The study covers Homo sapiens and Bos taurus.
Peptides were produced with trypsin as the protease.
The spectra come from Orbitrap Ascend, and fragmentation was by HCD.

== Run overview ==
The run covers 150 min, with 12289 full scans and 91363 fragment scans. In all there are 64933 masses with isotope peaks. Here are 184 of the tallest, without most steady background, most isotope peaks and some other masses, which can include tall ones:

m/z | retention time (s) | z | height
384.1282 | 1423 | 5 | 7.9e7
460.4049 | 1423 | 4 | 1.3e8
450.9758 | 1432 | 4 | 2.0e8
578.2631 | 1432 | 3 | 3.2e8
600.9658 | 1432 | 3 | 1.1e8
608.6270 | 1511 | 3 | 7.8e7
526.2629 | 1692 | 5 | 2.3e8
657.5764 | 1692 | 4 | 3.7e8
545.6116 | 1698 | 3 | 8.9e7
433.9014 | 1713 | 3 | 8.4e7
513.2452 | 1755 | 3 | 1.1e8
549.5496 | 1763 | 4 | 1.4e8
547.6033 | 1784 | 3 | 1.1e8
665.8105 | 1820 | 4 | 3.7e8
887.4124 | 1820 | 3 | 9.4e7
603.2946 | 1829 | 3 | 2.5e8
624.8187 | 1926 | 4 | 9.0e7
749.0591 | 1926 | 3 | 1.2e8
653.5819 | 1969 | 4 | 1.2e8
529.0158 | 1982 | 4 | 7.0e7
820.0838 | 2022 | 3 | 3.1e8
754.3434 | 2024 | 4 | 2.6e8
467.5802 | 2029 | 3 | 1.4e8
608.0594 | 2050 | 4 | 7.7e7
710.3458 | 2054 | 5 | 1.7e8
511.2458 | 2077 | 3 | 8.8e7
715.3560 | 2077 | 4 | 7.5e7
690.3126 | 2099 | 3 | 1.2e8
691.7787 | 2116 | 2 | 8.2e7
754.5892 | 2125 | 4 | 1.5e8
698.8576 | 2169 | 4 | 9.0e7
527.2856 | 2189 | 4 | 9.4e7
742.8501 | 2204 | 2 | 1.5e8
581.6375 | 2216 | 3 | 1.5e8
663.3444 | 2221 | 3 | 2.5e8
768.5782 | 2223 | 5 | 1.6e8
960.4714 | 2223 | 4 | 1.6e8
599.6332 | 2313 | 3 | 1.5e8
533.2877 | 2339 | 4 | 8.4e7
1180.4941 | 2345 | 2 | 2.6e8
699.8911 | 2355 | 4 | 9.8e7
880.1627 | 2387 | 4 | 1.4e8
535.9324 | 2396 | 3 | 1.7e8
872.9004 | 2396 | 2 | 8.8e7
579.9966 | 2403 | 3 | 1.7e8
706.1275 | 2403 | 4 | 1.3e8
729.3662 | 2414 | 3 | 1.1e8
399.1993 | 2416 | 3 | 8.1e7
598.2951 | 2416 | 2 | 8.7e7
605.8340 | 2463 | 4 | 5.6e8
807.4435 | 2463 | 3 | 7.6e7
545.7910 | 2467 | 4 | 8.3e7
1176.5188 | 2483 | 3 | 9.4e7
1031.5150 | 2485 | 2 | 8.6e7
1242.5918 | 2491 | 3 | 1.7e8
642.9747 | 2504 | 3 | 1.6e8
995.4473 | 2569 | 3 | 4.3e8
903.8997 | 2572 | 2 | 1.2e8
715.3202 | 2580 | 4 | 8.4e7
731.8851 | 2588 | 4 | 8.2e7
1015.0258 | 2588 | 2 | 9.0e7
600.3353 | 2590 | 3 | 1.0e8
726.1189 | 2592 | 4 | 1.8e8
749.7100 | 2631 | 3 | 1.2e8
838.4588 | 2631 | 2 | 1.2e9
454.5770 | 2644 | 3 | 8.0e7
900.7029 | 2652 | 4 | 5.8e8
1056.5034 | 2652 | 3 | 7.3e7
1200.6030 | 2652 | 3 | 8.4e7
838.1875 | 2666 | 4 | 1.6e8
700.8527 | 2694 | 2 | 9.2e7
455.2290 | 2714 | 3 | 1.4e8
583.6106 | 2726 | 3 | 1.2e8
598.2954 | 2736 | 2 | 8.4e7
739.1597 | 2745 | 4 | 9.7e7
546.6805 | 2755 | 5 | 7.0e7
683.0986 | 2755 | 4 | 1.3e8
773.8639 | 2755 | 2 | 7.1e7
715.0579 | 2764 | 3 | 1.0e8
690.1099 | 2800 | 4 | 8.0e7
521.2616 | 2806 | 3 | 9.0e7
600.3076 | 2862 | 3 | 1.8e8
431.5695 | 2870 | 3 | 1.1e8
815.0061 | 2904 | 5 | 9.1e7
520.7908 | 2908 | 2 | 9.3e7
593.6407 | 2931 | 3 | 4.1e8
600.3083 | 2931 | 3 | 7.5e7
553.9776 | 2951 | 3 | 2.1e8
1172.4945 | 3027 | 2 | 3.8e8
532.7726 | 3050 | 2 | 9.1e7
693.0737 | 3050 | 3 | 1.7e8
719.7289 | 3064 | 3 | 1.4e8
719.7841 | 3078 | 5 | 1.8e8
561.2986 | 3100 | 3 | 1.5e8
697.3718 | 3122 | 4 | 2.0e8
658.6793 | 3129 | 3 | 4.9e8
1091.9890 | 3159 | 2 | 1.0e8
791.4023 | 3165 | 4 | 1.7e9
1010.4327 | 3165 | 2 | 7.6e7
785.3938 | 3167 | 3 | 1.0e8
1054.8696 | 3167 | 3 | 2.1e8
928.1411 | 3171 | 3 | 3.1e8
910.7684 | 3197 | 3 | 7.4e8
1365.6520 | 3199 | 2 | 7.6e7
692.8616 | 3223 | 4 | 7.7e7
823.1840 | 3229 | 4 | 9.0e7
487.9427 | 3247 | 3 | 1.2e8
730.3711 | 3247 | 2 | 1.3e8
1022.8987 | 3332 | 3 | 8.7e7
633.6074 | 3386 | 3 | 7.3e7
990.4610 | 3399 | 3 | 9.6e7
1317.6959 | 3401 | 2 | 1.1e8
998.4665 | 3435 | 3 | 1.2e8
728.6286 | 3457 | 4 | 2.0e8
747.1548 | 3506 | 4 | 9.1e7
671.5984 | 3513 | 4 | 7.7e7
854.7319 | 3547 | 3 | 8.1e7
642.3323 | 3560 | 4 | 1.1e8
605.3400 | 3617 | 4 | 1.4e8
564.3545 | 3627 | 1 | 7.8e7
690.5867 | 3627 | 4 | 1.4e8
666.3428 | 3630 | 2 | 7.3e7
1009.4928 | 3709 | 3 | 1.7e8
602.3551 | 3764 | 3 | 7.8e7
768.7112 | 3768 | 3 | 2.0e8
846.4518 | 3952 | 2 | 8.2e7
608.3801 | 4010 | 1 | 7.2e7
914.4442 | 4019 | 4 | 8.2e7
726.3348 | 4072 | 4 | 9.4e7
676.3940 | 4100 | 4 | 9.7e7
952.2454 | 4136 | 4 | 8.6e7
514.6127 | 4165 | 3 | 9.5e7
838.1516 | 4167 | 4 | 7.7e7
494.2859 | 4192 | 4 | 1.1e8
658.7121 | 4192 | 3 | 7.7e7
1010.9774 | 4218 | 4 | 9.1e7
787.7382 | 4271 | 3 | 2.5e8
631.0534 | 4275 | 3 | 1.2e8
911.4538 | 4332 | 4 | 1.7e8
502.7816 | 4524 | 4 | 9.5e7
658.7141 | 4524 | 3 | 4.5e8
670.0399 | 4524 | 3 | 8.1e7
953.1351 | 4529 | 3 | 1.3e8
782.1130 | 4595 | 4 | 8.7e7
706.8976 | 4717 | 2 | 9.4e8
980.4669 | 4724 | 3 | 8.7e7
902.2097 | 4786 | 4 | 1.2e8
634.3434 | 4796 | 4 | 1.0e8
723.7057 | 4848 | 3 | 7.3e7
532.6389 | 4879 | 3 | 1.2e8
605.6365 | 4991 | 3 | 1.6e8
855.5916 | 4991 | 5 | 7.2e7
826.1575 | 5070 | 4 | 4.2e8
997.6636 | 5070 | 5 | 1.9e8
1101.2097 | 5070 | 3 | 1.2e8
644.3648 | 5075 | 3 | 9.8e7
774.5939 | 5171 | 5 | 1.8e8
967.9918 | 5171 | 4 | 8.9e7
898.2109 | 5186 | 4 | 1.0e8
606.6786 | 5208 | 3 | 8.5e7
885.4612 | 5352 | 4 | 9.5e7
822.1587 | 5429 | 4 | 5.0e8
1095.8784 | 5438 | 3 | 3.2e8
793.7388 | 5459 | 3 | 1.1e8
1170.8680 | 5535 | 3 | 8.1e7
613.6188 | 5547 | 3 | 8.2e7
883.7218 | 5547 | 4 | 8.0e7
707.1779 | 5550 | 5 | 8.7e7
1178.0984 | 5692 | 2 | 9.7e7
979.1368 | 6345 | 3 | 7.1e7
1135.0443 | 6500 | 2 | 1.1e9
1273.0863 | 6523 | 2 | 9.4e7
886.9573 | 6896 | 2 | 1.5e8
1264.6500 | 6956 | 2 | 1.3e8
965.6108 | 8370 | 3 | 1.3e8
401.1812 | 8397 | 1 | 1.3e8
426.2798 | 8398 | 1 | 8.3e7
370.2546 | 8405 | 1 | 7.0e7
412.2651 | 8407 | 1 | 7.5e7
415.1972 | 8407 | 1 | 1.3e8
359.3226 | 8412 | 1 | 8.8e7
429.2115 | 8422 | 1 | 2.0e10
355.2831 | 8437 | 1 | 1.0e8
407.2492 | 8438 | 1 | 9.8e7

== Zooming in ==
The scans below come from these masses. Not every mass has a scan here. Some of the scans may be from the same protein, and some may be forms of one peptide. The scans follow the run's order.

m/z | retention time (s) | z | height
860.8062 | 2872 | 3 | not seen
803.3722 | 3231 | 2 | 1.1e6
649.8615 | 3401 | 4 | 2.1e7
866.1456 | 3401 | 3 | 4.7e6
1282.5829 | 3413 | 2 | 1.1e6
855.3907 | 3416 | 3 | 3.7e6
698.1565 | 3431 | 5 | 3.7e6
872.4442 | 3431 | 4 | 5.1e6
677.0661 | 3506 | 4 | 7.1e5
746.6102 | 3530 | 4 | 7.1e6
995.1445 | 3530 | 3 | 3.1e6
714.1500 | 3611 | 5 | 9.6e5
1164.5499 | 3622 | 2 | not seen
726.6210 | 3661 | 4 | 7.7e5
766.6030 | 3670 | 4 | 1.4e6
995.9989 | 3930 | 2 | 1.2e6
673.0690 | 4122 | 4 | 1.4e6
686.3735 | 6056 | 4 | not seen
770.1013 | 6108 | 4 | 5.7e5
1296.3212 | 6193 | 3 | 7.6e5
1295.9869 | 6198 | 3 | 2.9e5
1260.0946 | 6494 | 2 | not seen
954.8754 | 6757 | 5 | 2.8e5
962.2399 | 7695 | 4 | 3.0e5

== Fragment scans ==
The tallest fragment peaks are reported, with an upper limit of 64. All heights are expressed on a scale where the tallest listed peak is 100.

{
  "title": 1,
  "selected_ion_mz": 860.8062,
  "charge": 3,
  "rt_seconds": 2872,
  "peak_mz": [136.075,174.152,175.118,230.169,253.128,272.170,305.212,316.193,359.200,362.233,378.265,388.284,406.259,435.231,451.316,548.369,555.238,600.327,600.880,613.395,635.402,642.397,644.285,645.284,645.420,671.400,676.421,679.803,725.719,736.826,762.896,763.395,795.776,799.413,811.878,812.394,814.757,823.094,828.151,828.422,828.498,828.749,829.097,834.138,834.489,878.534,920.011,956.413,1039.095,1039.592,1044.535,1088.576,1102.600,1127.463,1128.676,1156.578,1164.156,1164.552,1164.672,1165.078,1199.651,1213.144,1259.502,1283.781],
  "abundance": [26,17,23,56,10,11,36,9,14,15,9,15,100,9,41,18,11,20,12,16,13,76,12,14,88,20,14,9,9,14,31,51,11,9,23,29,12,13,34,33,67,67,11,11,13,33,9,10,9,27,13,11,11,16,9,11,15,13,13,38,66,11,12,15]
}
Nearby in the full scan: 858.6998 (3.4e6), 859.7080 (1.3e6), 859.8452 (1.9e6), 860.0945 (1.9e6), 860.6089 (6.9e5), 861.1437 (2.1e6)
Ranked matches:
1) (tmtpro)-TPPAPK(tmtpro)T(ph)PPSSGEPPK(tmtpro) (99%)
Source protein: Microtubule-associated protein tau (MAPT, P10636)
Fragment annotation: 451.316 -> y1; 548.369 -> y2; 645.420 -> y3; 1102.600 -> y8; 1199.651 -> y9; 600.327 -> y9++; 725.719 -> y15+++; 406.259 -> b1; 671.400 -> b4; 600.880 -> b6++; 1039.095 -> y15-H3PO4++; 1283.781 -> b7-H3PO4; 642.397 -> b7-H3PO4++; 378.265 -> a1; 828.151 -> precursor-H3PO4+++; 555.238 -> internal PPSSGE; 305.212 -> intact tag

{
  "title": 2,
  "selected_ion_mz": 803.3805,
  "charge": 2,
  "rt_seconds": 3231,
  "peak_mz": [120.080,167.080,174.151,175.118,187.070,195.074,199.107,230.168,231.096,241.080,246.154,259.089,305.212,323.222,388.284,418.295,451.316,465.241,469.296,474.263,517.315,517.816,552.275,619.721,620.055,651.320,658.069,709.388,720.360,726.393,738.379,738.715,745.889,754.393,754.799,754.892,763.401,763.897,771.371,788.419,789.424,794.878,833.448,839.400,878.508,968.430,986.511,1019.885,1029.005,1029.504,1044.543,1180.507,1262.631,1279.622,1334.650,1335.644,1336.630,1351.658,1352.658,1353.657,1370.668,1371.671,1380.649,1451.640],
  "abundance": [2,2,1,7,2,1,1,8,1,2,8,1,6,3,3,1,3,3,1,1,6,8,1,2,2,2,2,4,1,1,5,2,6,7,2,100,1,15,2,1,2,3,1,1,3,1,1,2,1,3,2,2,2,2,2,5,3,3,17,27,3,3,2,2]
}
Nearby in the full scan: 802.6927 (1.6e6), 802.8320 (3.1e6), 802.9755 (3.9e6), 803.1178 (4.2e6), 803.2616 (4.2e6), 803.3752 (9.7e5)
Ranked matches:
1) (tmtpro)-C(cam)SVS(ph)LSNVEAR (75%)
2) (tmtpro)-C(cam)SVSLS(ph)NVEAR (10%)
The peaks do not settle the modification site.
Source protein: Cytosolic phospholipase A2 (PLA2G4A, P47712)
Fragment annotation (top candidate): 175.118 -> y1; 246.154 -> y2; 474.263 -> y4; 788.419 -> y7; 465.241 -> b1; 552.275 -> b2; 720.360 -> b4-H3PO4; 833.448 -> b5-H3PO4; 1262.631 -> b9-H3PO4; 754.393 -> precursor-H3PO4++; 305.212 -> intact tag

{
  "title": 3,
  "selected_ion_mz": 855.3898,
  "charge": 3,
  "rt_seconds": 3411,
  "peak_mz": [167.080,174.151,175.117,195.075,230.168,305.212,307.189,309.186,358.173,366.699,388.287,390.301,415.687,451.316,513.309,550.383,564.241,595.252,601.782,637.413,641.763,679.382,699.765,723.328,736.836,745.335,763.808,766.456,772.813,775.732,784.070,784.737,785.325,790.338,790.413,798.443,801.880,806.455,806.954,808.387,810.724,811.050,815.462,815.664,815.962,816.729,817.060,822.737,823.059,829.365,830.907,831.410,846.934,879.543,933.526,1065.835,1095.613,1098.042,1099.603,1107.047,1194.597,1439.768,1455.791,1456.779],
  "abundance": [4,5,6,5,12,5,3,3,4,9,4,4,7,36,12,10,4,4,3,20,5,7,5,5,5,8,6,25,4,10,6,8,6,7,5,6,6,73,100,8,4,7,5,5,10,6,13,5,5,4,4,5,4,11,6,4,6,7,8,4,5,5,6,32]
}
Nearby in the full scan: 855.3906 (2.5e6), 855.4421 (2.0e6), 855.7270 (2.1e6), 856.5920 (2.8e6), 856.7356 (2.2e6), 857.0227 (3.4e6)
Ranked matches:
1) (tmtpro)-RSS(ph)DTS(ph)GNEASEIESVK(tmtpro) (35%)
2) (tmtpro)-RS(ph)SDTS(ph)GNEASEIESVK(tmtpro) (30%)
3) (tmtpro)-RSS(ph)DT(ph)SGNEASEIESVK(tmtpro) (10%)
4) (tmtpro)-RS(ph)SDT(ph)SGNEASEIESVK(tmtpro) (10%)
The peaks do not settle the modification site.
Source protein: Centromere protein U (CENPU, Q71F23)
Fragment annotation (top candidate): 451.316 -> y1; 550.383 -> y2; 637.413 -> y3; 766.456 -> y4; 879.543 -> y5; 1095.613 -> y7; 358.173 -> b3++; 415.687 -> b4++; 699.765 -> b9++; 309.186 -> b3-H3PO4++; 366.699 -> b4-H3PO4++; 822.737 -> precursor-H3PO4+++; 305.212 -> intact tag

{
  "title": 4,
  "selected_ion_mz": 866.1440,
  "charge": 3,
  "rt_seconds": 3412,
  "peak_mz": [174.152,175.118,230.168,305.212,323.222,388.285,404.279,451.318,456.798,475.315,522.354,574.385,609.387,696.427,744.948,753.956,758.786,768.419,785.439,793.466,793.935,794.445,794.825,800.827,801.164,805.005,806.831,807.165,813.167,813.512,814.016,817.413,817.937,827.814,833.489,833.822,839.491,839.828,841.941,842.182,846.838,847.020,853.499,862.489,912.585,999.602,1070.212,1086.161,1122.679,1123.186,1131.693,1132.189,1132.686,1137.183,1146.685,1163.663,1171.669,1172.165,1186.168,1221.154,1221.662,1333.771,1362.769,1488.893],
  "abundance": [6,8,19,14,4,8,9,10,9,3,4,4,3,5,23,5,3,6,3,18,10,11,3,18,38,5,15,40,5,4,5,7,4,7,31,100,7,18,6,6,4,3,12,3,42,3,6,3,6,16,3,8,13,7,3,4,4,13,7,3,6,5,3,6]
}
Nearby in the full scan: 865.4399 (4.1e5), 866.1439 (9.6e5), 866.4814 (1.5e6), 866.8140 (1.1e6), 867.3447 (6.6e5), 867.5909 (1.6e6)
Ranked matches:
1) (tmtpro)-VAVVRT(ph)PPK(tmtpro)S(ph)PSSAK(tmtpro) (98%)
Source protein: Microtubule-associated protein tau (MAPT, P10636)
Fragment annotation: 451.318 -> y1; 522.354 -> y2; 609.387 -> y3; 696.427 -> y4; 793.466 -> y5; 793.935 -> y9++; 404.279 -> b1; 475.315 -> b2; 574.385 -> b3; 862.489 -> y6-H3PO4; 1488.893 -> y9-H3PO4; 744.948 -> y9-H3PO4++; 785.439 -> y9-NH3++; 912.585 -> b6-H3PO4; 456.798 -> b6-H3PO4++; 853.499 -> b10-H3PO4++; 833.489 -> precursor-H3PO4+++; 305.212 -> intact tag

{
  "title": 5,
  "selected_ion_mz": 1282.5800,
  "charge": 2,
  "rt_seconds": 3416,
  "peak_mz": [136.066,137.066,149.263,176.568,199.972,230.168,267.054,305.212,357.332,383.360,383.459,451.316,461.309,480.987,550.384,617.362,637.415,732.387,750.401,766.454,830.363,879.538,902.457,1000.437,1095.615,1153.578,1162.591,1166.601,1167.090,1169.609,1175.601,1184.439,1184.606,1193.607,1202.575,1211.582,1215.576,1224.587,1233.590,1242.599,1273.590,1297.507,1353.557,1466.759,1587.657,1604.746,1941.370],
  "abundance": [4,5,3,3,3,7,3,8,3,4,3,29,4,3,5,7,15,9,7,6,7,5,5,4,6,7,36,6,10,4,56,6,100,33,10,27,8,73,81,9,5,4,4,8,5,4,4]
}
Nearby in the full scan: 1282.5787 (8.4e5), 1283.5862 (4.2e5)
Ranked matches:
1) (tmtpro)-RSS(ph)DTS(ph)GNEASEIESVK(tmtpro) (45%)
2) (tmtpro)-RS(ph)SDTS(ph)GNEASEIESVK(tmtpro) (30%)
3) (tmtpro)-RSS(ph)DT(ph)SGNEASEIESVK(tmtpro) (10%)
4) (tmtpro)-RS(ph)SDT(ph)SGNEASEIESVK(tmtpro) (5%)
The peaks do not settle the modification site.
Source protein: Centromere protein U (CENPU, Q71F23)
Fragment annotation (top candidate): 451.316 -> y1; 550.384 -> y2; 637.415 -> y3; 766.454 -> y4; 879.538 -> y5; 1095.615 -> y7; 1466.759 -> y11; 461.309 -> b1; 830.363 -> b4; 617.362 -> b3-H3PO4; 732.387 -> b4-H3PO4; 1000.437 -> b6-H3PO4; 1587.657 -> b12-H3PO4; 1233.590 -> precursor-H3PO4++; 1273.590 -> precursor-H2O++; 305.212 -> intact tag

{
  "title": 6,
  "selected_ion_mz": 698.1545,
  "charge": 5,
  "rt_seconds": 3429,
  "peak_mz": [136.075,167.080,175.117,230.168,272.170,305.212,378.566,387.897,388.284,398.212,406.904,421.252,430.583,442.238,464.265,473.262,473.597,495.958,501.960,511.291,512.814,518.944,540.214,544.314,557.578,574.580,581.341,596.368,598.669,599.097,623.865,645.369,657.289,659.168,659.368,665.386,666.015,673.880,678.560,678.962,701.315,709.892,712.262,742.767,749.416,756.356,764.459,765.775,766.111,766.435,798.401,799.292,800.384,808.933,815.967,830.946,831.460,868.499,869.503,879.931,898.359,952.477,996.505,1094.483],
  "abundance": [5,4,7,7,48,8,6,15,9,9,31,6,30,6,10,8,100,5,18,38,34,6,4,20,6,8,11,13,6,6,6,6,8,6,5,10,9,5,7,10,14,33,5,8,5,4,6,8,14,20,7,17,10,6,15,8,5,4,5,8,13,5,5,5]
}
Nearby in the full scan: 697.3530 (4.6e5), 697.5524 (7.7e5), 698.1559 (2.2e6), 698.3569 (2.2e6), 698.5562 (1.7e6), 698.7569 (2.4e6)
Ranked matches:
1) (tmtpro)-AK(tmtpro)TDHGAEIVYK(tmtpro)S(ph)PVVSGDTS(ph)PR (90%)
2) (tmtpro)-AK(tmtpro)TDHGAEIVYK(tmtpro)S(ph)PVVSGDT(ph)SPR (5%)
The peaks do not settle the modification site.
Source protein: Microtubule-associated protein tau (MAPT, P10636)
Fragment annotation (top candidate): 175.117 -> y1; 272.170 -> y2; 540.214 -> y4; 712.262 -> y6; 799.292 -> y7; 898.359 -> y8; 1094.483 -> y10; 512.814 -> b4++; 581.341 -> b5++; 387.897 -> b5+++; 406.904 -> b6+++; 645.369 -> b7++; 430.583 -> b7+++; 709.892 -> b8++; 473.597 -> b8+++; 766.435 -> b9++; 511.291 -> b9+++; 815.967 -> b10++; 544.314 -> b10+++; 598.669 -> b11+++; 742.767 -> b12+++; 442.238 -> y4-H3PO4; 701.315 -> y7-H3PO4; 800.384 -> y8-H3PO4; 996.505 -> y10-H3PO4; 798.401 -> y12-H3PO4++; 879.931 -> y13-H3PO4++; 678.560 -> precursor-H3PO4^5; 596.368 -> internal YK(tmtpro); 136.075 -> Y immonium; 305.212 -> intact tag

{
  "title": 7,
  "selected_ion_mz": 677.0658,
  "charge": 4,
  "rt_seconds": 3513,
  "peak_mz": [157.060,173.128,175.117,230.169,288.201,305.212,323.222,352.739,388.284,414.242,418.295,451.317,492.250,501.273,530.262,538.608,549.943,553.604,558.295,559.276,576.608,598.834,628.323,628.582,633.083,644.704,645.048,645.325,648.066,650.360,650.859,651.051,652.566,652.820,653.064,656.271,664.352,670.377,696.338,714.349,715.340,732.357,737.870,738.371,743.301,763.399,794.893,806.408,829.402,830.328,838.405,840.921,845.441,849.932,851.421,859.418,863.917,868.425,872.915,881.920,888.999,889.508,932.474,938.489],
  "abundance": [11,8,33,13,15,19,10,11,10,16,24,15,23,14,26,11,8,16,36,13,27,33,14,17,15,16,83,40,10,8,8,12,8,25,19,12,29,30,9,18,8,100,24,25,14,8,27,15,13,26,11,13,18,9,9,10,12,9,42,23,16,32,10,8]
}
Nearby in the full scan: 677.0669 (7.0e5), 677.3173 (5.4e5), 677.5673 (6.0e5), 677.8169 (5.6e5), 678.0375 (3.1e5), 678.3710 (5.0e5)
Ranked matches:
1) (tmtpro)-IHDLREQMM(ox)NSSISSGSGS(ph)LR (98%)
Source protein: Disks large homolog 1 (DLG1, Q12959)
Fragment annotation: 175.117 -> y1; 288.201 -> y2; 656.271 -> y6; 743.301 -> y7; 830.328 -> y8; 418.295 -> b1; 670.377 -> b3; 598.834 -> b7++; 664.352 -> b8++; 737.870 -> b9++; 492.250 -> b9+++; 794.893 -> b10++; 530.262 -> b10+++; 838.405 -> b11++; 559.276 -> b11+++; 881.920 -> b12++; 414.242 -> y4-H3PO4; 501.273 -> y5-H3PO4; 558.295 -> y6-H3PO4; 645.325 -> y7-H3PO4; 732.357 -> y8-H3PO4; 845.441 -> y9-H3PO4; 932.474 -> y10-H3PO4; 829.402 -> b11-H2O++; 872.915 -> b12-H2O++; 652.566 -> precursor-H3PO4++++; 305.212 -> intact tag; 652.820 -> precursor-H3PO4++++ isotope; 738.371 -> b9++ isotope

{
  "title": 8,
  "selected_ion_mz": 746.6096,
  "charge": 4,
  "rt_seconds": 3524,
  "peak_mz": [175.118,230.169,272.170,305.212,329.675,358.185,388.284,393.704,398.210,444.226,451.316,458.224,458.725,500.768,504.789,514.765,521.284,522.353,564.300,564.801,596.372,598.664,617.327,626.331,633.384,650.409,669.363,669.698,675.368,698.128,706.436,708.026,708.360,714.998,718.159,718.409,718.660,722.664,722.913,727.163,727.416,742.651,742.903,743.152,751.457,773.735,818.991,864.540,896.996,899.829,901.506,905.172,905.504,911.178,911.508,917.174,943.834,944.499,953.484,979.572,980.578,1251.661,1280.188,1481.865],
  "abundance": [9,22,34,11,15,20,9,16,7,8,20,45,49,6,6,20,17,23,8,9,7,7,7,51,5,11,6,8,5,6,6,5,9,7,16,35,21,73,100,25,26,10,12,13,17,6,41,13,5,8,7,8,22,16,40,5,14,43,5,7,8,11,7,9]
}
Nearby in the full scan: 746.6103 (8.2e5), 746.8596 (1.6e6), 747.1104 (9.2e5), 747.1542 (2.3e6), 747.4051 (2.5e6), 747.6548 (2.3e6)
Compared with scan 6, the neutral mass is about 503.33 Da lighter. Recurring here: scan 6's y1 and y2. Moved by the same mass, divided by the ion's charge: scan 6's b5++ to 329.675 (b3++ here), b7++ to 393.704 (b5++ here), b8++ to 458.224 (b6++ here), b9++ to 514.765 (b7++ here), b10++ to 564.300 (b8++ here).
Ranked matches:
1) (tmtpro)-TDHGAEIVYK(tmtpro)SPVVS(ph)GDTS(ph)PR (60%)
2) (tmtpro)-TDHGAEIVYK(tmtpro)SPVVSGDT(ph)S(ph)PR (10%)
3) (tmtpro)-TDHGAEIVYK(tmtpro)SPVVS(ph)GDT(ph)SPR (10%)
4) (tmtpro)-TDHGAEIVYK(tmtpro)S(ph)PVVS(ph)GDTSPR (5%)
5) another sequence or form (15%)
The peaks do not settle the modification site.
Source protein: Microtubule-associated protein tau (MAPT, P10636)
Fragment annotation (top candidate): 175.118 -> y1; 272.170 -> y2; 521.284 -> b2; 329.675 -> b3++; 358.185 -> b4++; 393.704 -> b5++; 458.224 -> b6++; 514.765 -> b7++; 564.300 -> b8++; 905.504 -> b11++; 305.212 -> intact tag; 458.725 -> b6++ isotope; 564.801 -> b8++ isotope

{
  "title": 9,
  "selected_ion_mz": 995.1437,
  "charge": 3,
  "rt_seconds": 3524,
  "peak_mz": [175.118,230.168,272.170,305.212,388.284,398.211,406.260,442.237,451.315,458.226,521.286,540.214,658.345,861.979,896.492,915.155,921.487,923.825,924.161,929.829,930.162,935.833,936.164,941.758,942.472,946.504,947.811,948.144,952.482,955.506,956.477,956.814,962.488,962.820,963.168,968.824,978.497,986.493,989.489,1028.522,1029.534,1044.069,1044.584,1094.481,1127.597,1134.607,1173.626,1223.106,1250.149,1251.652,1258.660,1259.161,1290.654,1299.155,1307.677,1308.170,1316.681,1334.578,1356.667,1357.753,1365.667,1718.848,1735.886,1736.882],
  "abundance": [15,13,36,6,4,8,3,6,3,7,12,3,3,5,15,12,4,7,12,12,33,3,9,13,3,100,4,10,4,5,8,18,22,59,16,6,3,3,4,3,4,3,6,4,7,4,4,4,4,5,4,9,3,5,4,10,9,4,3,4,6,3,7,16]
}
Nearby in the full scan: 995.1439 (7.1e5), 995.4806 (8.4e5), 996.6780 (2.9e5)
Against scan 6, the neutral mass is about 503.33 Da lighter. The peaks in common include scan 6's y1, y2, y4 and y10. Shifted by that mass, divided by the ion's charge: that scan's b8++ to 458.226 (b6++ here).
Ranked matches:
1) (tmtpro)-TDHGAEIVYK(tmtpro)S(ph)PVVSGDTS(ph)PR (95%)
Source protein: Microtubule-associated protein tau (MAPT, P10636)
Fragment annotation: 175.118 -> y1; 272.170 -> y2; 540.214 -> y4; 1094.481 -> y10; 406.260 -> b1; 521.286 -> b2; 658.345 -> b3; 458.226 -> b6++; 1028.522 -> b7; 1127.597 -> b8; 1290.654 -> b9; 861.979 -> b10++; 442.237 -> y4-H3PO4; 896.492 -> b11-H3PO4++; 1173.626 -> b17-H3PO4++; 962.488 -> precursor-H3PO4+++; 305.212 -> intact tag; 962.820 -> precursor-H3PO4+++ isotope; 1029.534 -> b7 isotope

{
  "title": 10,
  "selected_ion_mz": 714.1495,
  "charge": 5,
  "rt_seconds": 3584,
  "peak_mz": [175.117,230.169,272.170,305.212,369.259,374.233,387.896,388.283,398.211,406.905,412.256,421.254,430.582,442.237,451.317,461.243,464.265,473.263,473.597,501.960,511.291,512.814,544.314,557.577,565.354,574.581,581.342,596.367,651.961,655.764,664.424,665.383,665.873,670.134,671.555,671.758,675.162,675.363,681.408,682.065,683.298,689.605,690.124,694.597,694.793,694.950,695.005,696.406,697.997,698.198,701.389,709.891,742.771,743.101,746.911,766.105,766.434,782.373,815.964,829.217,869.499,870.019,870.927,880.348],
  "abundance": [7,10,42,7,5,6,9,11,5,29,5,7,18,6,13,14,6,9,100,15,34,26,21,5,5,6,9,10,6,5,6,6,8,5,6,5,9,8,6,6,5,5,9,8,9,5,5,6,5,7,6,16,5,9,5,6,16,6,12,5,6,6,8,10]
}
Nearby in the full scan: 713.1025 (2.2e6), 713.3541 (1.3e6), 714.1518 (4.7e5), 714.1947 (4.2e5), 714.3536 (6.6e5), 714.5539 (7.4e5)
Compared with scan 6, this peptide measures about 79.97 Da heavier. Shared peaks include that scan's b8+++, b9++, b9+++, b10++, b10+++, b12+++, y1 and y2.
Ranked matches:
1) (tmtpro)-AK(tmtpro)TDHGAEIVYK(tmtpro)S(ph)PVVS(ph)GDTS(ph)PR (80%)
2) (tmtpro)-AK(tmtpro)TDHGAEIVY(ph)K(tmtpro)SPVVS(ph)GDTS(ph)PR (10%)
The peaks do not settle the modification site.
Source protein: Microtubule-associated protein tau (MAPT, P10636)
Fragment annotation (top candidate): 175.117 -> y1; 272.170 -> y2; 512.814 -> b4++; 581.342 -> b5++; 387.896 -> b5+++; 406.905 -> b6+++; 430.582 -> b7+++; 709.891 -> b8++; 473.597 -> b8+++; 766.434 -> b9++; 511.291 -> b9+++; 815.964 -> b10++; 544.314 -> b10+++; 742.771 -> b12+++; 442.237 -> y4-H3PO4; 880.348 -> y8-H3PO4; 596.367 -> internal YK(tmtpro); 305.212 -> intact tag; 743.101 -> b12+++ isotope

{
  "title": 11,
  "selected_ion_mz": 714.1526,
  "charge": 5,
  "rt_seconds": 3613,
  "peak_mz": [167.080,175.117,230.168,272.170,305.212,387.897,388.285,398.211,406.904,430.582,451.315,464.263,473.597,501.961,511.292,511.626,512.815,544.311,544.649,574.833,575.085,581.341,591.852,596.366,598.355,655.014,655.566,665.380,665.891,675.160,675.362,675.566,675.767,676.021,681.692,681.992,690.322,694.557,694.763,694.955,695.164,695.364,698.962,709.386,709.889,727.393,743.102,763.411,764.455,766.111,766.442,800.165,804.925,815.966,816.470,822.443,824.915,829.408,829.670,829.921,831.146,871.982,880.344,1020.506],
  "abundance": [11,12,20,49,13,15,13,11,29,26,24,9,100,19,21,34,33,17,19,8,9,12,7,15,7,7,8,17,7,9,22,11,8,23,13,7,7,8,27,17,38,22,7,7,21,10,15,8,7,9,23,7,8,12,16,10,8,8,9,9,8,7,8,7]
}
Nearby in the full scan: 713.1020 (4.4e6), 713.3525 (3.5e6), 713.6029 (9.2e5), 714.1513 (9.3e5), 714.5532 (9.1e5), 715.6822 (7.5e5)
Ranked matches: unidentified

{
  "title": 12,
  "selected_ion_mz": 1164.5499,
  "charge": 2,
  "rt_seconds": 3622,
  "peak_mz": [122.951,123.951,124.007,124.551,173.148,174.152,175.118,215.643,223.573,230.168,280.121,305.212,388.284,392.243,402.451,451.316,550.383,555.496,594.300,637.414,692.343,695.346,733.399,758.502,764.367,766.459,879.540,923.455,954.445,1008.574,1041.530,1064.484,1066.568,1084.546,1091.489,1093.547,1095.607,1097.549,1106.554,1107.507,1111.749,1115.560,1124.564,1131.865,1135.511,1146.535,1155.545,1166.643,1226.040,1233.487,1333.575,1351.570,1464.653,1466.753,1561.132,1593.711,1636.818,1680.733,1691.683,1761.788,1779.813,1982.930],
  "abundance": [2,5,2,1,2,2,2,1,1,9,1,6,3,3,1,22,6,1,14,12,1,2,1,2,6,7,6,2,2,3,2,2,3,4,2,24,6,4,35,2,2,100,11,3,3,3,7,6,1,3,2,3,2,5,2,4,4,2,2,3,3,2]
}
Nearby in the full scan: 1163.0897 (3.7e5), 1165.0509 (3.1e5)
Ranked matches:
1) (tmtpro)-SSDTS(ph)GNEASEIESVK(tmtpro) (98%)
Source protein: Centromere protein U (CENPU, Q71F23)
Fragment annotation: 451.316 -> y1; 550.383 -> y2; 637.414 -> y3; 766.459 -> y4; 879.540 -> y5; 1008.574 -> y6; 1095.607 -> y7; 1166.643 -> y8; 1466.753 -> y11; 392.243 -> b1; 594.300 -> b3; 695.346 -> b4; 1233.487 -> b9; 1691.683 -> b13; 1636.818 -> y13-H3PO4; 764.367 -> b5-H3PO4; 1135.511 -> b9-H3PO4; 1351.570 -> b11-H3PO4; 1464.653 -> b12-H3PO4; 1593.711 -> b13-H3PO4; 1680.733 -> b14-H3PO4; 1779.813 -> b15-H3PO4; 1115.560 -> precursor-H3PO4++; 1155.545 -> precursor-H2O++; 305.212 -> intact tag

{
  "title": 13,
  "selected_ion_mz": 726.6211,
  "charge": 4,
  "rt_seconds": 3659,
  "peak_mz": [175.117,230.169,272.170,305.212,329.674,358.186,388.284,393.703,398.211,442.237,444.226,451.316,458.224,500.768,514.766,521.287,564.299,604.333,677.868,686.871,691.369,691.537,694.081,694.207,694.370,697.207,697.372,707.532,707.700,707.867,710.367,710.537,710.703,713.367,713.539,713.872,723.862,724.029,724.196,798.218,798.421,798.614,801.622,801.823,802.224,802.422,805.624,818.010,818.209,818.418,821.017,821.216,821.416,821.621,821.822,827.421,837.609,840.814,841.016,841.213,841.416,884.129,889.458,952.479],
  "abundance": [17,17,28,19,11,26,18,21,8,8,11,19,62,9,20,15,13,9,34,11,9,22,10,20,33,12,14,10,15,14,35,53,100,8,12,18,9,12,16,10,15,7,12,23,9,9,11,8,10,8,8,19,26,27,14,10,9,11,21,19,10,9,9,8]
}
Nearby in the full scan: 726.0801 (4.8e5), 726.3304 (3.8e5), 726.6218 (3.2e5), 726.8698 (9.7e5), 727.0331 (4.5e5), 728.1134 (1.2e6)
Against scan 9, the neutral mass is about 79.95 Da lighter. Recurring here: scan 9's b2, b6++, y1 and y2.
Ranked matches:
1) (tmtpro)-TDHGAEIVYK(tmtpro)SPVVSGDTS(ph)PR (50%)
2) (tmtpro)-TDHGAEIVY(ph)K(tmtpro)SPVVSGDTSPR (20%)
3) (tmtpro)-TDHGAEIVYK(tmtpro)S(ph)PVVSGDTSPR (10%)
4) (tmtpro)-TDHGAEIVYK(tmtpro)SPVVS(ph)GDTSPR (5%)
The peaks do not settle the modification site.
Source protein: Microtubule-associated protein tau (MAPT, P10636)
Fragment annotation (top candidate): 175.117 -> y1; 272.170 -> y2; 521.287 -> b2; 329.674 -> b3++; 358.186 -> b4++; 393.703 -> b5++; 458.224 -> b6++; 514.766 -> b7++; 564.299 -> b8++; 442.237 -> y4-H3PO4; 305.212 -> intact tag

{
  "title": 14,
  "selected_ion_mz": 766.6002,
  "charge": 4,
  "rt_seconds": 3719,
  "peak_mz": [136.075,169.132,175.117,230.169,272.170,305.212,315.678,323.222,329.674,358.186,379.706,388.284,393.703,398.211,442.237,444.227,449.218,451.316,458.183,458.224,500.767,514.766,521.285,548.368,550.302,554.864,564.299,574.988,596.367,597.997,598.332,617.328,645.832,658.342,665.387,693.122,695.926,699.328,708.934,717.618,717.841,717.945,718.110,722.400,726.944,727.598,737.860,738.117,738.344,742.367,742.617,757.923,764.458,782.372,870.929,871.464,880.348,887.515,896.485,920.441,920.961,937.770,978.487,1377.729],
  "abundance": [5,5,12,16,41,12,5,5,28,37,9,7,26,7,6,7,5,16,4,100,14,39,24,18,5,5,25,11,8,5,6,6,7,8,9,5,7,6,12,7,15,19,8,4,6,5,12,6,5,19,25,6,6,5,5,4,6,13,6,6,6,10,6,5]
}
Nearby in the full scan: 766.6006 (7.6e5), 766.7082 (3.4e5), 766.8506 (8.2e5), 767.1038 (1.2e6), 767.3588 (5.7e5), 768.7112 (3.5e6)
Against scan 9, this peptide measures about 79.96 Da heavier. Shared peaks include scan 9's b2, b3, b6++, y1 and y2.
Ranked matches:
1) (tmtpro)-TDHGAEIVYK(tmtpro)S(ph)PVVS(ph)GDTS(ph)PR (90%)
2) (tmtpro)-TDHGAEIVYK(tmtpro)S(ph)PVVS(ph)GDT(ph)SPR (5%)
The peaks do not settle the modification site.
Source protein: Microtubule-associated protein tau (MAPT, P10636)
Fragment annotation (top candidate): 175.117 -> y1; 272.170 -> y2; 521.285 -> b2; 658.342 -> b3; 329.674 -> b3++; 358.186 -> b4++; 393.703 -> b5++; 458.224 -> b6++; 514.766 -> b7++; 564.299 -> b8++; 645.832 -> b9++; 574.988 -> b10+++; 442.237 -> y4-H3PO4; 880.348 -> y8-H3PO4; 449.218 -> b6-H2O++; 896.485 -> b11-H3PO4++; 596.367 -> internal YK(tmtpro); 136.075 -> Y immonium; 305.212 -> intact tag

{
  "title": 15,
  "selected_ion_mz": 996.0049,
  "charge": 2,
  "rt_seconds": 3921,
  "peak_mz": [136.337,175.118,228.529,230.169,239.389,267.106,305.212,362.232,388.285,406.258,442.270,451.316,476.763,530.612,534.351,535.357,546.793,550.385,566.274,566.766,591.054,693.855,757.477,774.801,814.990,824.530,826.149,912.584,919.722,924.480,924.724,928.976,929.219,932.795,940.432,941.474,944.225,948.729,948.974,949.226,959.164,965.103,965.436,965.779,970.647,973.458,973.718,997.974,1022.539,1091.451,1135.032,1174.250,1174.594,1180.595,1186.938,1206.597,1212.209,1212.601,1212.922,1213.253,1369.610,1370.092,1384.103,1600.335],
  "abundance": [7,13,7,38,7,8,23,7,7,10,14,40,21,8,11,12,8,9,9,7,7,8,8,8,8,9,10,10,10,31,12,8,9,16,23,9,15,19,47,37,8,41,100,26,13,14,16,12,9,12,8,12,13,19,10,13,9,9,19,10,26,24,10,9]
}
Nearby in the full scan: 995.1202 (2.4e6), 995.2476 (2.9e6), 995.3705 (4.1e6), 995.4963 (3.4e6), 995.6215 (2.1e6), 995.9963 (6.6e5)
Ranked matches: unknown

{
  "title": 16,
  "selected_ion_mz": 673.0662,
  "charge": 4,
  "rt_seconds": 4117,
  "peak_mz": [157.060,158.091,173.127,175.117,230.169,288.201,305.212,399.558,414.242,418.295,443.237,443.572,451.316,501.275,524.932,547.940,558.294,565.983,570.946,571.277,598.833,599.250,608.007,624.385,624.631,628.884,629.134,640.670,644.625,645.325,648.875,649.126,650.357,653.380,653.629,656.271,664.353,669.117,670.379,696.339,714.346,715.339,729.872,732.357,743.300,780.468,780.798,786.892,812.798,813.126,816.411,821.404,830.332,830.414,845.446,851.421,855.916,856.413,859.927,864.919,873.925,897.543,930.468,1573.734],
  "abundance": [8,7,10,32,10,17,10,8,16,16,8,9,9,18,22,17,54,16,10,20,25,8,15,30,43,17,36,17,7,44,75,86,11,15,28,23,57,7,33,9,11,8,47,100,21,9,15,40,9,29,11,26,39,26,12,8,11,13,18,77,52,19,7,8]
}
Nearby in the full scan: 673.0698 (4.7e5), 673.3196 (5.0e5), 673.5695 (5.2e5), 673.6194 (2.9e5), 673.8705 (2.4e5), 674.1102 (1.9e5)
Relative to scan 7, this peptide measures about 16.00 Da lighter. The peaks in common include scan 7's b3, b7++, b8++, y1, y2, y6, y7 and y8. Shifted by that mass, divided by the ion's charge: scan 7's b9++ to 729.872, b10++ to 786.892, b10+++ to 524.932, b11++ to 830.414, b12++ to 873.925.
Ranked matches:
1) (tmtpro)-IHDLREQMMNSSISSGSGS(ph)LR (98%)
Source protein: Disks large homolog 1 (DLG1, Q12959)
Fragment annotation: 175.117 -> y1; 288.201 -> y2; 599.250 -> y5; 656.271 -> y6; 743.300 -> y7; 830.332 -> y8; 418.295 -> b1; 670.379 -> b3; 598.833 -> b7++; 399.558 -> b7+++; 664.353 -> b8++; 443.237 -> b8+++; 729.872 -> b9++; 786.892 -> b10++; 524.932 -> b10+++; 830.414 -> b11++; 873.925 -> b12++; 930.468 -> b13++; 158.091 -> y1-NH3; 414.242 -> y4-H3PO4; 501.275 -> y5-H3PO4; 558.294 -> y6-H3PO4; 645.325 -> y7-H3PO4; 732.357 -> y8-H3PO4; 845.446 -> y9-H3PO4; 821.404 -> b11-H2O++; 864.919 -> b12-H2O++; 305.212 -> intact tag; 443.572 -> b8+++ isotope

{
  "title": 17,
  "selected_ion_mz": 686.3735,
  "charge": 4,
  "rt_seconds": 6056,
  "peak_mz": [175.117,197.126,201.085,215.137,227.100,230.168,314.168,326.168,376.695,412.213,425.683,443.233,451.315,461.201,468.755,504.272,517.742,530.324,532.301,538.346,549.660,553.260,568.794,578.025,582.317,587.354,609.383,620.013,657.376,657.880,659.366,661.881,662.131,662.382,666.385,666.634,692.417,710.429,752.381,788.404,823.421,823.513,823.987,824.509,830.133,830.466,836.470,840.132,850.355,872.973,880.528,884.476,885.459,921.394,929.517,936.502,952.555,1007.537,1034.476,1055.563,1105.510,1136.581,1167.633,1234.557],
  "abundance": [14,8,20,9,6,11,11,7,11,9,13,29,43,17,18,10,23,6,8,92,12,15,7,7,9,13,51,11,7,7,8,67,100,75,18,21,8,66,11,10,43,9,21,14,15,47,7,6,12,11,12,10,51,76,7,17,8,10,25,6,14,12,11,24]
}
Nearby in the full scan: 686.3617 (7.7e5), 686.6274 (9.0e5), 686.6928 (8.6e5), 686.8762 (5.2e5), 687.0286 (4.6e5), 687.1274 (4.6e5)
Ranked matches:
1) (tmtpro)-K(tmtpro)AS(ph)SRLENLGIPEEELLR (65%)
2) (tmtpro)-K(tmtpro)ASS(ph)RLENLGIPEEELLR (30%)
The peaks do not settle the modification site.
Source protein: Protein Dr1 (DR1, Q01658)
Fragment annotation (top candidate): 175.117 -> y1; 530.324 -> y4; 659.366 -> y5; 788.404 -> y6; 885.459 -> y7; 443.233 -> y7++; 1055.563 -> y9; 884.476 -> y15++; 666.385 -> b6++; 872.973 -> b10++; 582.317 -> b10+++; 929.517 -> b11++; 620.013 -> b11+++; 657.376 -> b6-H2O++; 823.987 -> b10-H3PO4++; 880.528 -> b11-H3PO4++; 661.881 -> precursor-H3PO4++++; 657.880 -> b6-H2O++ isotope; 662.131 -> precursor-H3PO4++++ isotope; 662.382 -> precursor-H3PO4++++ 2nd isotope

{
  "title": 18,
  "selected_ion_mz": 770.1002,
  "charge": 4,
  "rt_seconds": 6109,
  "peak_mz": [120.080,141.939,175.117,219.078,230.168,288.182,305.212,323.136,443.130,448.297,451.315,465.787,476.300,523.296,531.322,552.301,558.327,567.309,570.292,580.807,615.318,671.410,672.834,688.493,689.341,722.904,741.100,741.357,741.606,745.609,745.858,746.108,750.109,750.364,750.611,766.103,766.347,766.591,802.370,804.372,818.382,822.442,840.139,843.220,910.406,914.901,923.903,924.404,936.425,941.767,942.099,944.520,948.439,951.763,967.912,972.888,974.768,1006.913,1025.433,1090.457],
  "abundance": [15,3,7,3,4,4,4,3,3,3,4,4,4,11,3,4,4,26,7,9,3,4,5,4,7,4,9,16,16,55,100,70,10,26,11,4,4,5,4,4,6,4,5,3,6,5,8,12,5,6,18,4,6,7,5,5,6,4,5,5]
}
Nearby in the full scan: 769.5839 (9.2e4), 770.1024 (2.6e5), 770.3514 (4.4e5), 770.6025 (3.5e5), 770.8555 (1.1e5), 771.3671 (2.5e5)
Ranked matches:
1) (tmtpro)-RNLLEDDS(ph)DEEEDFFLRGPSGPR (90%)
Source protein: Vesicle-associated membrane protein 4 (VAMP4, O75379)
Fragment annotation: 175.117 -> y1; 570.292 -> y6; 567.309 -> y10++; 689.341 -> y12++; 818.382 -> y14++; 288.182 -> b2++; 465.787 -> b5++; 523.296 -> b6++; 580.807 -> b7++; 972.888 -> b13++; 822.442 -> y8-NH3; 910.406 -> y16-H3PO4++; 967.912 -> y17-H3PO4++; 1025.433 -> y18-H3PO4++; 558.327 -> b2-NH3; 671.410 -> b3-NH3; 615.318 -> b8-H3PO4++; 672.834 -> b9-H3PO4++; 923.903 -> b13-H3PO4++; 745.609 -> precursor-H3PO4++++; 120.080 -> F immonium; 305.212 -> intact tag; 745.858 -> precursor-H3PO4++++ isotope; 746.108 -> precursor-H3PO4++++ 2nd isotope; 924.404 -> b13-H3PO4++ isotope

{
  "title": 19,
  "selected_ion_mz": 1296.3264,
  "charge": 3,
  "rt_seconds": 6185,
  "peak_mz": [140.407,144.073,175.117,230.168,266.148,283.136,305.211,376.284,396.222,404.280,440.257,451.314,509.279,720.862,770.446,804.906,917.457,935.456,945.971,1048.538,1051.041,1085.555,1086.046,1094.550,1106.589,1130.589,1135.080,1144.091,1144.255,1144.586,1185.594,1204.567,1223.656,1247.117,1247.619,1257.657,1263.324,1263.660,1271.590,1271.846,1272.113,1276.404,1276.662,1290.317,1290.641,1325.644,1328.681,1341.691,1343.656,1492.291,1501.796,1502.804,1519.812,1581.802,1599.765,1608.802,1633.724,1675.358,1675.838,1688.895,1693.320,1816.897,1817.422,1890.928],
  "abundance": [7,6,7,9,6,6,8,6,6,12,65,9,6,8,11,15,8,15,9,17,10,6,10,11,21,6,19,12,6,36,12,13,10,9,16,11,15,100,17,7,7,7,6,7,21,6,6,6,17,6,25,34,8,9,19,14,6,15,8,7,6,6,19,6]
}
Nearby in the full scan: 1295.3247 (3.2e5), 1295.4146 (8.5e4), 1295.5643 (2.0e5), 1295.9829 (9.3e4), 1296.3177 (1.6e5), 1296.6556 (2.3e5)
Ranked matches:
1) (tmtpro)-VSGEEELHTGPPAPQGPLSVPQGLPTQSLAS(ph)PPAR via the M+1 peak (85%)
2) another sequence or form (15%)
Source protein: Serine/threonine-protein phosphatase 6 regulatory subunit 1 (PPP6R1, Q9UPN7)
Fragment annotation: 175.117 -> y1; 440.257 -> y4; 1204.567 -> y11; 1599.765 -> y15; 404.280 -> b1; 935.456 -> b6; 1048.538 -> b7; 1185.594 -> b8; 1343.656 -> b10; 720.862 -> b11++; 1608.802 -> b13; 804.906 -> b13++; 917.457 -> b15++; 1890.928 -> b16; 945.971 -> b16++; 1051.041 -> b18++; 1094.550 -> b19++; 1144.091 -> b20++; 1341.691 -> b24++; 509.279 -> y5-H3PO4; 1106.589 -> y11-H3PO4; 1501.796 -> y15-H3PO4; 1325.644 -> b10-H2O; 1816.897 -> b15-NH3; 1085.555 -> b19-H2O++; 1086.046 -> b19-NH3++; 1135.080 -> b20-H2O++; 376.284 -> a1; 1263.324 -> precursor-H3PO4+++; 1290.317 -> precursor-NH3+++; 266.148 -> internal PPA; 283.136 -> internal PQG; 396.222 -> internal QGPL; 305.211 -> intact tag; 1144.586 -> b20++ isotope; 1263.660 -> precursor-H3PO4+++ isotope; 1290.641 -> precursor-NH3+++ isotope; 1502.804 -> y15-H3PO4 isotope

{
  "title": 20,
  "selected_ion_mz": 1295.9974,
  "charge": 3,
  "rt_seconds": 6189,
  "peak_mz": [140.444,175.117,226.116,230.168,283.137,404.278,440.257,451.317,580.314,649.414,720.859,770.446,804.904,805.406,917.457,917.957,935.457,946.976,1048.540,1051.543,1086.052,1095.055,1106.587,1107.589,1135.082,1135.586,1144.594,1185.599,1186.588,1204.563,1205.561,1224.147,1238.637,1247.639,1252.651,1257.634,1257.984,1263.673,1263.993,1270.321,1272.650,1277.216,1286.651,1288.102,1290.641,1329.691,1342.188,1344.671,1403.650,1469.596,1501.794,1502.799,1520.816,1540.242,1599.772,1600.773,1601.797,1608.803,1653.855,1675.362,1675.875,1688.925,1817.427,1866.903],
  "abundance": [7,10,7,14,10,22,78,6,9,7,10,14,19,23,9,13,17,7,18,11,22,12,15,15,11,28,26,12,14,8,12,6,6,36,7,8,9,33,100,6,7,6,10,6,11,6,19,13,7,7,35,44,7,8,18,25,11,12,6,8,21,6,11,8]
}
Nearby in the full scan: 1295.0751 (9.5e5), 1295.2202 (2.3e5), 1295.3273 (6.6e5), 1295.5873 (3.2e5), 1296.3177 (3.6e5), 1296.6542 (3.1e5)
Ranked matches:
1) (tmtpro)-VSGEEELHTGPPAPQGPLSVPQGLPTQSLAS(ph)PPAR (85%)
2) another sequence or form (15%)
Source protein: Serine/threonine-protein phosphatase 6 regulatory subunit 1 (PPP6R1, Q9UPN7)
Fragment annotation: 175.117 -> y1; 440.257 -> y4; 1204.563 -> y11; 1599.772 -> y15; 404.278 -> b1; 935.457 -> b6; 1048.540 -> b7; 1185.599 -> b8; 1286.651 -> b9; 720.859 -> b11++; 1608.803 -> b13; 804.904 -> b13++; 917.457 -> b15++; 580.314 -> y6-H3PO4; 1106.587 -> y11-H3PO4; 1501.794 -> y15-H3PO4; 1086.052 -> b19-NH3++; 1135.082 -> b20-H2O++; 1135.586 -> b20-NH3++; 1247.639 -> b22-H2O++; 226.116 -> internal PQ; 283.137 -> internal PQG; 805.406 -> b13++ isotope; 917.957 -> b15++ isotope; 1107.589 -> y11-H3PO4 isotope; 1205.561 -> y11 isotope; 1502.799 -> y15-H3PO4 isotope; 1600.773 -> y15 isotope

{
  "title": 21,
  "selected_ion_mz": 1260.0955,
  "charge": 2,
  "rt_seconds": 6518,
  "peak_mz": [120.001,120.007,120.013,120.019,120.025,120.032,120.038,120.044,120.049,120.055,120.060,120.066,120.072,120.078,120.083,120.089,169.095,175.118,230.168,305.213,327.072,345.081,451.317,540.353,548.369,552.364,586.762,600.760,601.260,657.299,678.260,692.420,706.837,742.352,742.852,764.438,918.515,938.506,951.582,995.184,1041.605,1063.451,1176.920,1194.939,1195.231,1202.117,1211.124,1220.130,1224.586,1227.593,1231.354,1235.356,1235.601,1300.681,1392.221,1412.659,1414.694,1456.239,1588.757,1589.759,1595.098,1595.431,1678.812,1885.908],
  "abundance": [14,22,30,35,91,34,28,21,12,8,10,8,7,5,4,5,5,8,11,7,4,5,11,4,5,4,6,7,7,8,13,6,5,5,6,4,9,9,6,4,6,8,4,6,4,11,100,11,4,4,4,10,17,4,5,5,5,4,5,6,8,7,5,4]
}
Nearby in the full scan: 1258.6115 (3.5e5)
Ranked matches: unidentified

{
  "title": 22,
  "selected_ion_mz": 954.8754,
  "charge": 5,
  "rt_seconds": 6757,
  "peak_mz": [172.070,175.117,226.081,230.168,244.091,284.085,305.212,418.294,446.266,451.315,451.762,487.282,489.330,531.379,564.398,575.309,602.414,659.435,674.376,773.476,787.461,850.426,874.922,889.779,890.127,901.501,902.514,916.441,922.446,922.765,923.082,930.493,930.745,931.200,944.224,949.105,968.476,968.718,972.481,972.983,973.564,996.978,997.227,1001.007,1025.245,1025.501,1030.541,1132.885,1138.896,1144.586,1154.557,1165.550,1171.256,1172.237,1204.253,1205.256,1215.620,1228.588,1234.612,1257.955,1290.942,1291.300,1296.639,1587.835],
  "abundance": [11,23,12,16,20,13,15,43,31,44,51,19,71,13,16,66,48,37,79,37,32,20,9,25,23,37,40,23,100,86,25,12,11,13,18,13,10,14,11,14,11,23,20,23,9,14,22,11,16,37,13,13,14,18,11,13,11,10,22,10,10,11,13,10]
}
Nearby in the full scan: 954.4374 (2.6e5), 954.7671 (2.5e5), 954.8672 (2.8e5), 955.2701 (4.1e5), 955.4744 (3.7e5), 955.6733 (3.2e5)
Ranked matches:
1) (tmtpro)-IALGNEAS(ph)TVQEEEQDRK(tmtpro)GSHTDLESINENLVESALR (30%)
2) (tmtpro)-IALGNEASTVQEEEQDRK(tmtpro)GSHTDLES(ph)INENLVESALR (25%)
3) (tmtpro)-IALGNEASTVQEEEQDRK(tmtpro)GS(ph)HTDLESINENLVESALR (15%)
4) (tmtpro)-IALGNEAST(ph)VQEEEQDRK(tmtpro)GSHTDLESINENLVESALR (10%)
5) another sequence or form (20%)
The peaks do not settle the modification site.
Source protein: Serine/threonine-protein kinase Nek3 (NEK3, P51956), if the peptide is right
Fragment annotation (top candidate): 175.117 -> y1; 446.266 -> y4; 575.309 -> y5; 674.376 -> y6; 787.461 -> y7; 901.501 -> y8; 1030.541 -> y9; 1144.586 -> y10; 418.294 -> b1; 489.330 -> b2; 602.414 -> b3; 659.435 -> b4; 773.476 -> b5; 902.514 -> b6; 305.212 -> intact tag

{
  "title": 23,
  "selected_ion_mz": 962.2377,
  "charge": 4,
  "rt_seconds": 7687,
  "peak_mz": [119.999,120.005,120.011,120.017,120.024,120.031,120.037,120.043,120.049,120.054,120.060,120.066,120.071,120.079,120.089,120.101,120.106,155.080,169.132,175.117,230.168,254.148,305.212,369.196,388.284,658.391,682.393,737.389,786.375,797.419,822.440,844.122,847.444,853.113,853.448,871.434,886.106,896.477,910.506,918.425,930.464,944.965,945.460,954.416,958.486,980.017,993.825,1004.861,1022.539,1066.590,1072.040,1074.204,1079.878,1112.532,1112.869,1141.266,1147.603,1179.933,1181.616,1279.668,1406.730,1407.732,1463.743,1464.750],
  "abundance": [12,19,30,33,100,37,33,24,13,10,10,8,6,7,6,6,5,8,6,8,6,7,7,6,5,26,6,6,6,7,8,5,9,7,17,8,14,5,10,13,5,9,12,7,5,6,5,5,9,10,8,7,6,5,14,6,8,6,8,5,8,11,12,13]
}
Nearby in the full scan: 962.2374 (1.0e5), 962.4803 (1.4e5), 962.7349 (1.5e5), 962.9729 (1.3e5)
Ranked matches:
1) (tmtpro)-RAGS(ph)PPGPPGAGGQLGFPGVLQGPQDGVIDLTVGHR (90%)
Source protein: Sine oculis-binding protein homolog (SOBP, A7XYQ1)
Fragment annotation: 175.117 -> y1; 369.196 -> y3; 682.393 -> y6; 797.419 -> y7; 910.506 -> y8; 1066.590 -> y10; 1181.616 -> y11; 1406.730 -> y13; 1463.743 -> y14; 786.375 -> b14++; 871.434 -> b16++; 944.965 -> b17++; 658.391 -> b4-H3PO4; 737.389 -> b14-H3PO4++; 822.440 -> b16-H3PO4++; 1022.539 -> b20-H3PO4++; 254.148 -> internal PGV; 120.079 -> F immonium; 305.212 -> intact tag; 945.460 -> b17++ isotope; 1407.732 -> y13 isotope; 1464.750 -> y14 isotope

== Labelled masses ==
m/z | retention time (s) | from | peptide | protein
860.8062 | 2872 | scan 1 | (tmtpro)-TPPAPK(tmtpro)T(ph)PPSSGEPPK(tmtpro) | MAPT
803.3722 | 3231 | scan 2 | (tmtpro)-C(cam)SVS(ph)LSNVEAR (site uncertain) | PLA2G4A
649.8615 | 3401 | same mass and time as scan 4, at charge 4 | (tmtpro)-VAVVRT(ph)PPK(tmtpro)S(ph)PSSAK(tmtpro) | MAPT
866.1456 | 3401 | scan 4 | (tmtpro)-VAVVRT(ph)PPK(tmtpro)S(ph)PSSAK(tmtpro) | MAPT
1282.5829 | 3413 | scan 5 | (tmtpro)-RSS(ph)DTS(ph)GNEASEIESVK(tmtpro) (site uncertain) | CENPU
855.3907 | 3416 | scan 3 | (tmtpro)-RSS(ph)DTS(ph)GNEASEIESVK(tmtpro) (site uncertain) | CENPU
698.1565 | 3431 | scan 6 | (tmtpro)-AK(tmtpro)TDHGAEIVYK(tmtpro)S(ph)PVVSGDTS(ph)PR (site uncertain) | MAPT
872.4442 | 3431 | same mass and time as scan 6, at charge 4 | (tmtpro)-AK(tmtpro)TDHGAEIVYK(tmtpro)S(ph)PVVSGDTS(ph)PR (site uncertain) | MAPT
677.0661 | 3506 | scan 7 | (tmtpro)-IHDLREQMM(ox)NSSISSGSGS(ph)LR | DLG1
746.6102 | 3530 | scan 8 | (tmtpro)-TDHGAEIVYK(tmtpro)SPVVS(ph)GDTS(ph)PR (site uncertain) | MAPT
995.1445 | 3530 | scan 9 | (tmtpro)-TDHGAEIVYK(tmtpro)S(ph)PVVSGDTS(ph)PR | MAPT
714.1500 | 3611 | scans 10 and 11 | (tmtpro)-AK(tmtpro)TDHGAEIVYK(tmtpro)S(ph)PVVS(ph)GDTS(ph)PR (site uncertain) | MAPT
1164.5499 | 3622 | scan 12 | (tmtpro)-SSDTS(ph)GNEASEIESVK(tmtpro) | CENPU
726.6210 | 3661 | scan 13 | (tmtpro)-TDHGAEIVYK(tmtpro)SPVVSGDTS(ph)PR (site uncertain) | MAPT
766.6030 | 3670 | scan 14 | (tmtpro)-TDHGAEIVYK(tmtpro)S(ph)PVVS(ph)GDTS(ph)PR (site uncertain) | MAPT
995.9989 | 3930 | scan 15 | no label | -
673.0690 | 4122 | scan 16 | (tmtpro)-IHDLREQMMNSSISSGSGS(ph)LR | DLG1
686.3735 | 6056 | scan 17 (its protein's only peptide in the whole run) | (tmtpro)-K(tmtpro)AS(ph)SRLENLGIPEEELLR (site uncertain) | DR1 (rests on one peptide)
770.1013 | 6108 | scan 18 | (tmtpro)-RNLLEDDS(ph)DEEEDFFLRGPSGPR | VAMP4
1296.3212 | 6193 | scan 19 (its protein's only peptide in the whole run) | (tmtpro)-VSGEEELHTGPPAPQGPLSVPQGLPTQSLAS(ph)PPAR via the M+1 peak | PPP6R1 (rests on one peptide)
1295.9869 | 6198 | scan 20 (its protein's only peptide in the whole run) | (tmtpro)-VSGEEELHTGPPAPQGPLSVPQGLPTQSLAS(ph)PPAR | PPP6R1 (rests on one peptide)
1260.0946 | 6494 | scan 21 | no label | -
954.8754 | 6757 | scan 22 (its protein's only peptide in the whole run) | (tmtpro)-IALGNEAS(ph)TVQEEEQDRK(tmtpro)GSHTDLESINENLVESALR (only a guess) | NEK3, if the peptide is right (rests on one peptide)
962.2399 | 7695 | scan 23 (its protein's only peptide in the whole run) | (tmtpro)-RAGS(ph)PPGPPGAGGQLGFPGVLQGPQDGVIDLTVGHR | SOBP (rests on one peptide)

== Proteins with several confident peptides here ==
- Scans 1, 4, 6, 8, 9, 10, 13 and 14: 4 peptides of Microtubule-associated protein tau (MAPT, P10636). These scans cover residues 492-507, 543-557 and 701-723 of its 758 residues.
- Scans 3, 5 and 12: 2 peptides of Centromere protein U (CENPU, Q71F23). These scans cover residues 106-122 of its 418 residues.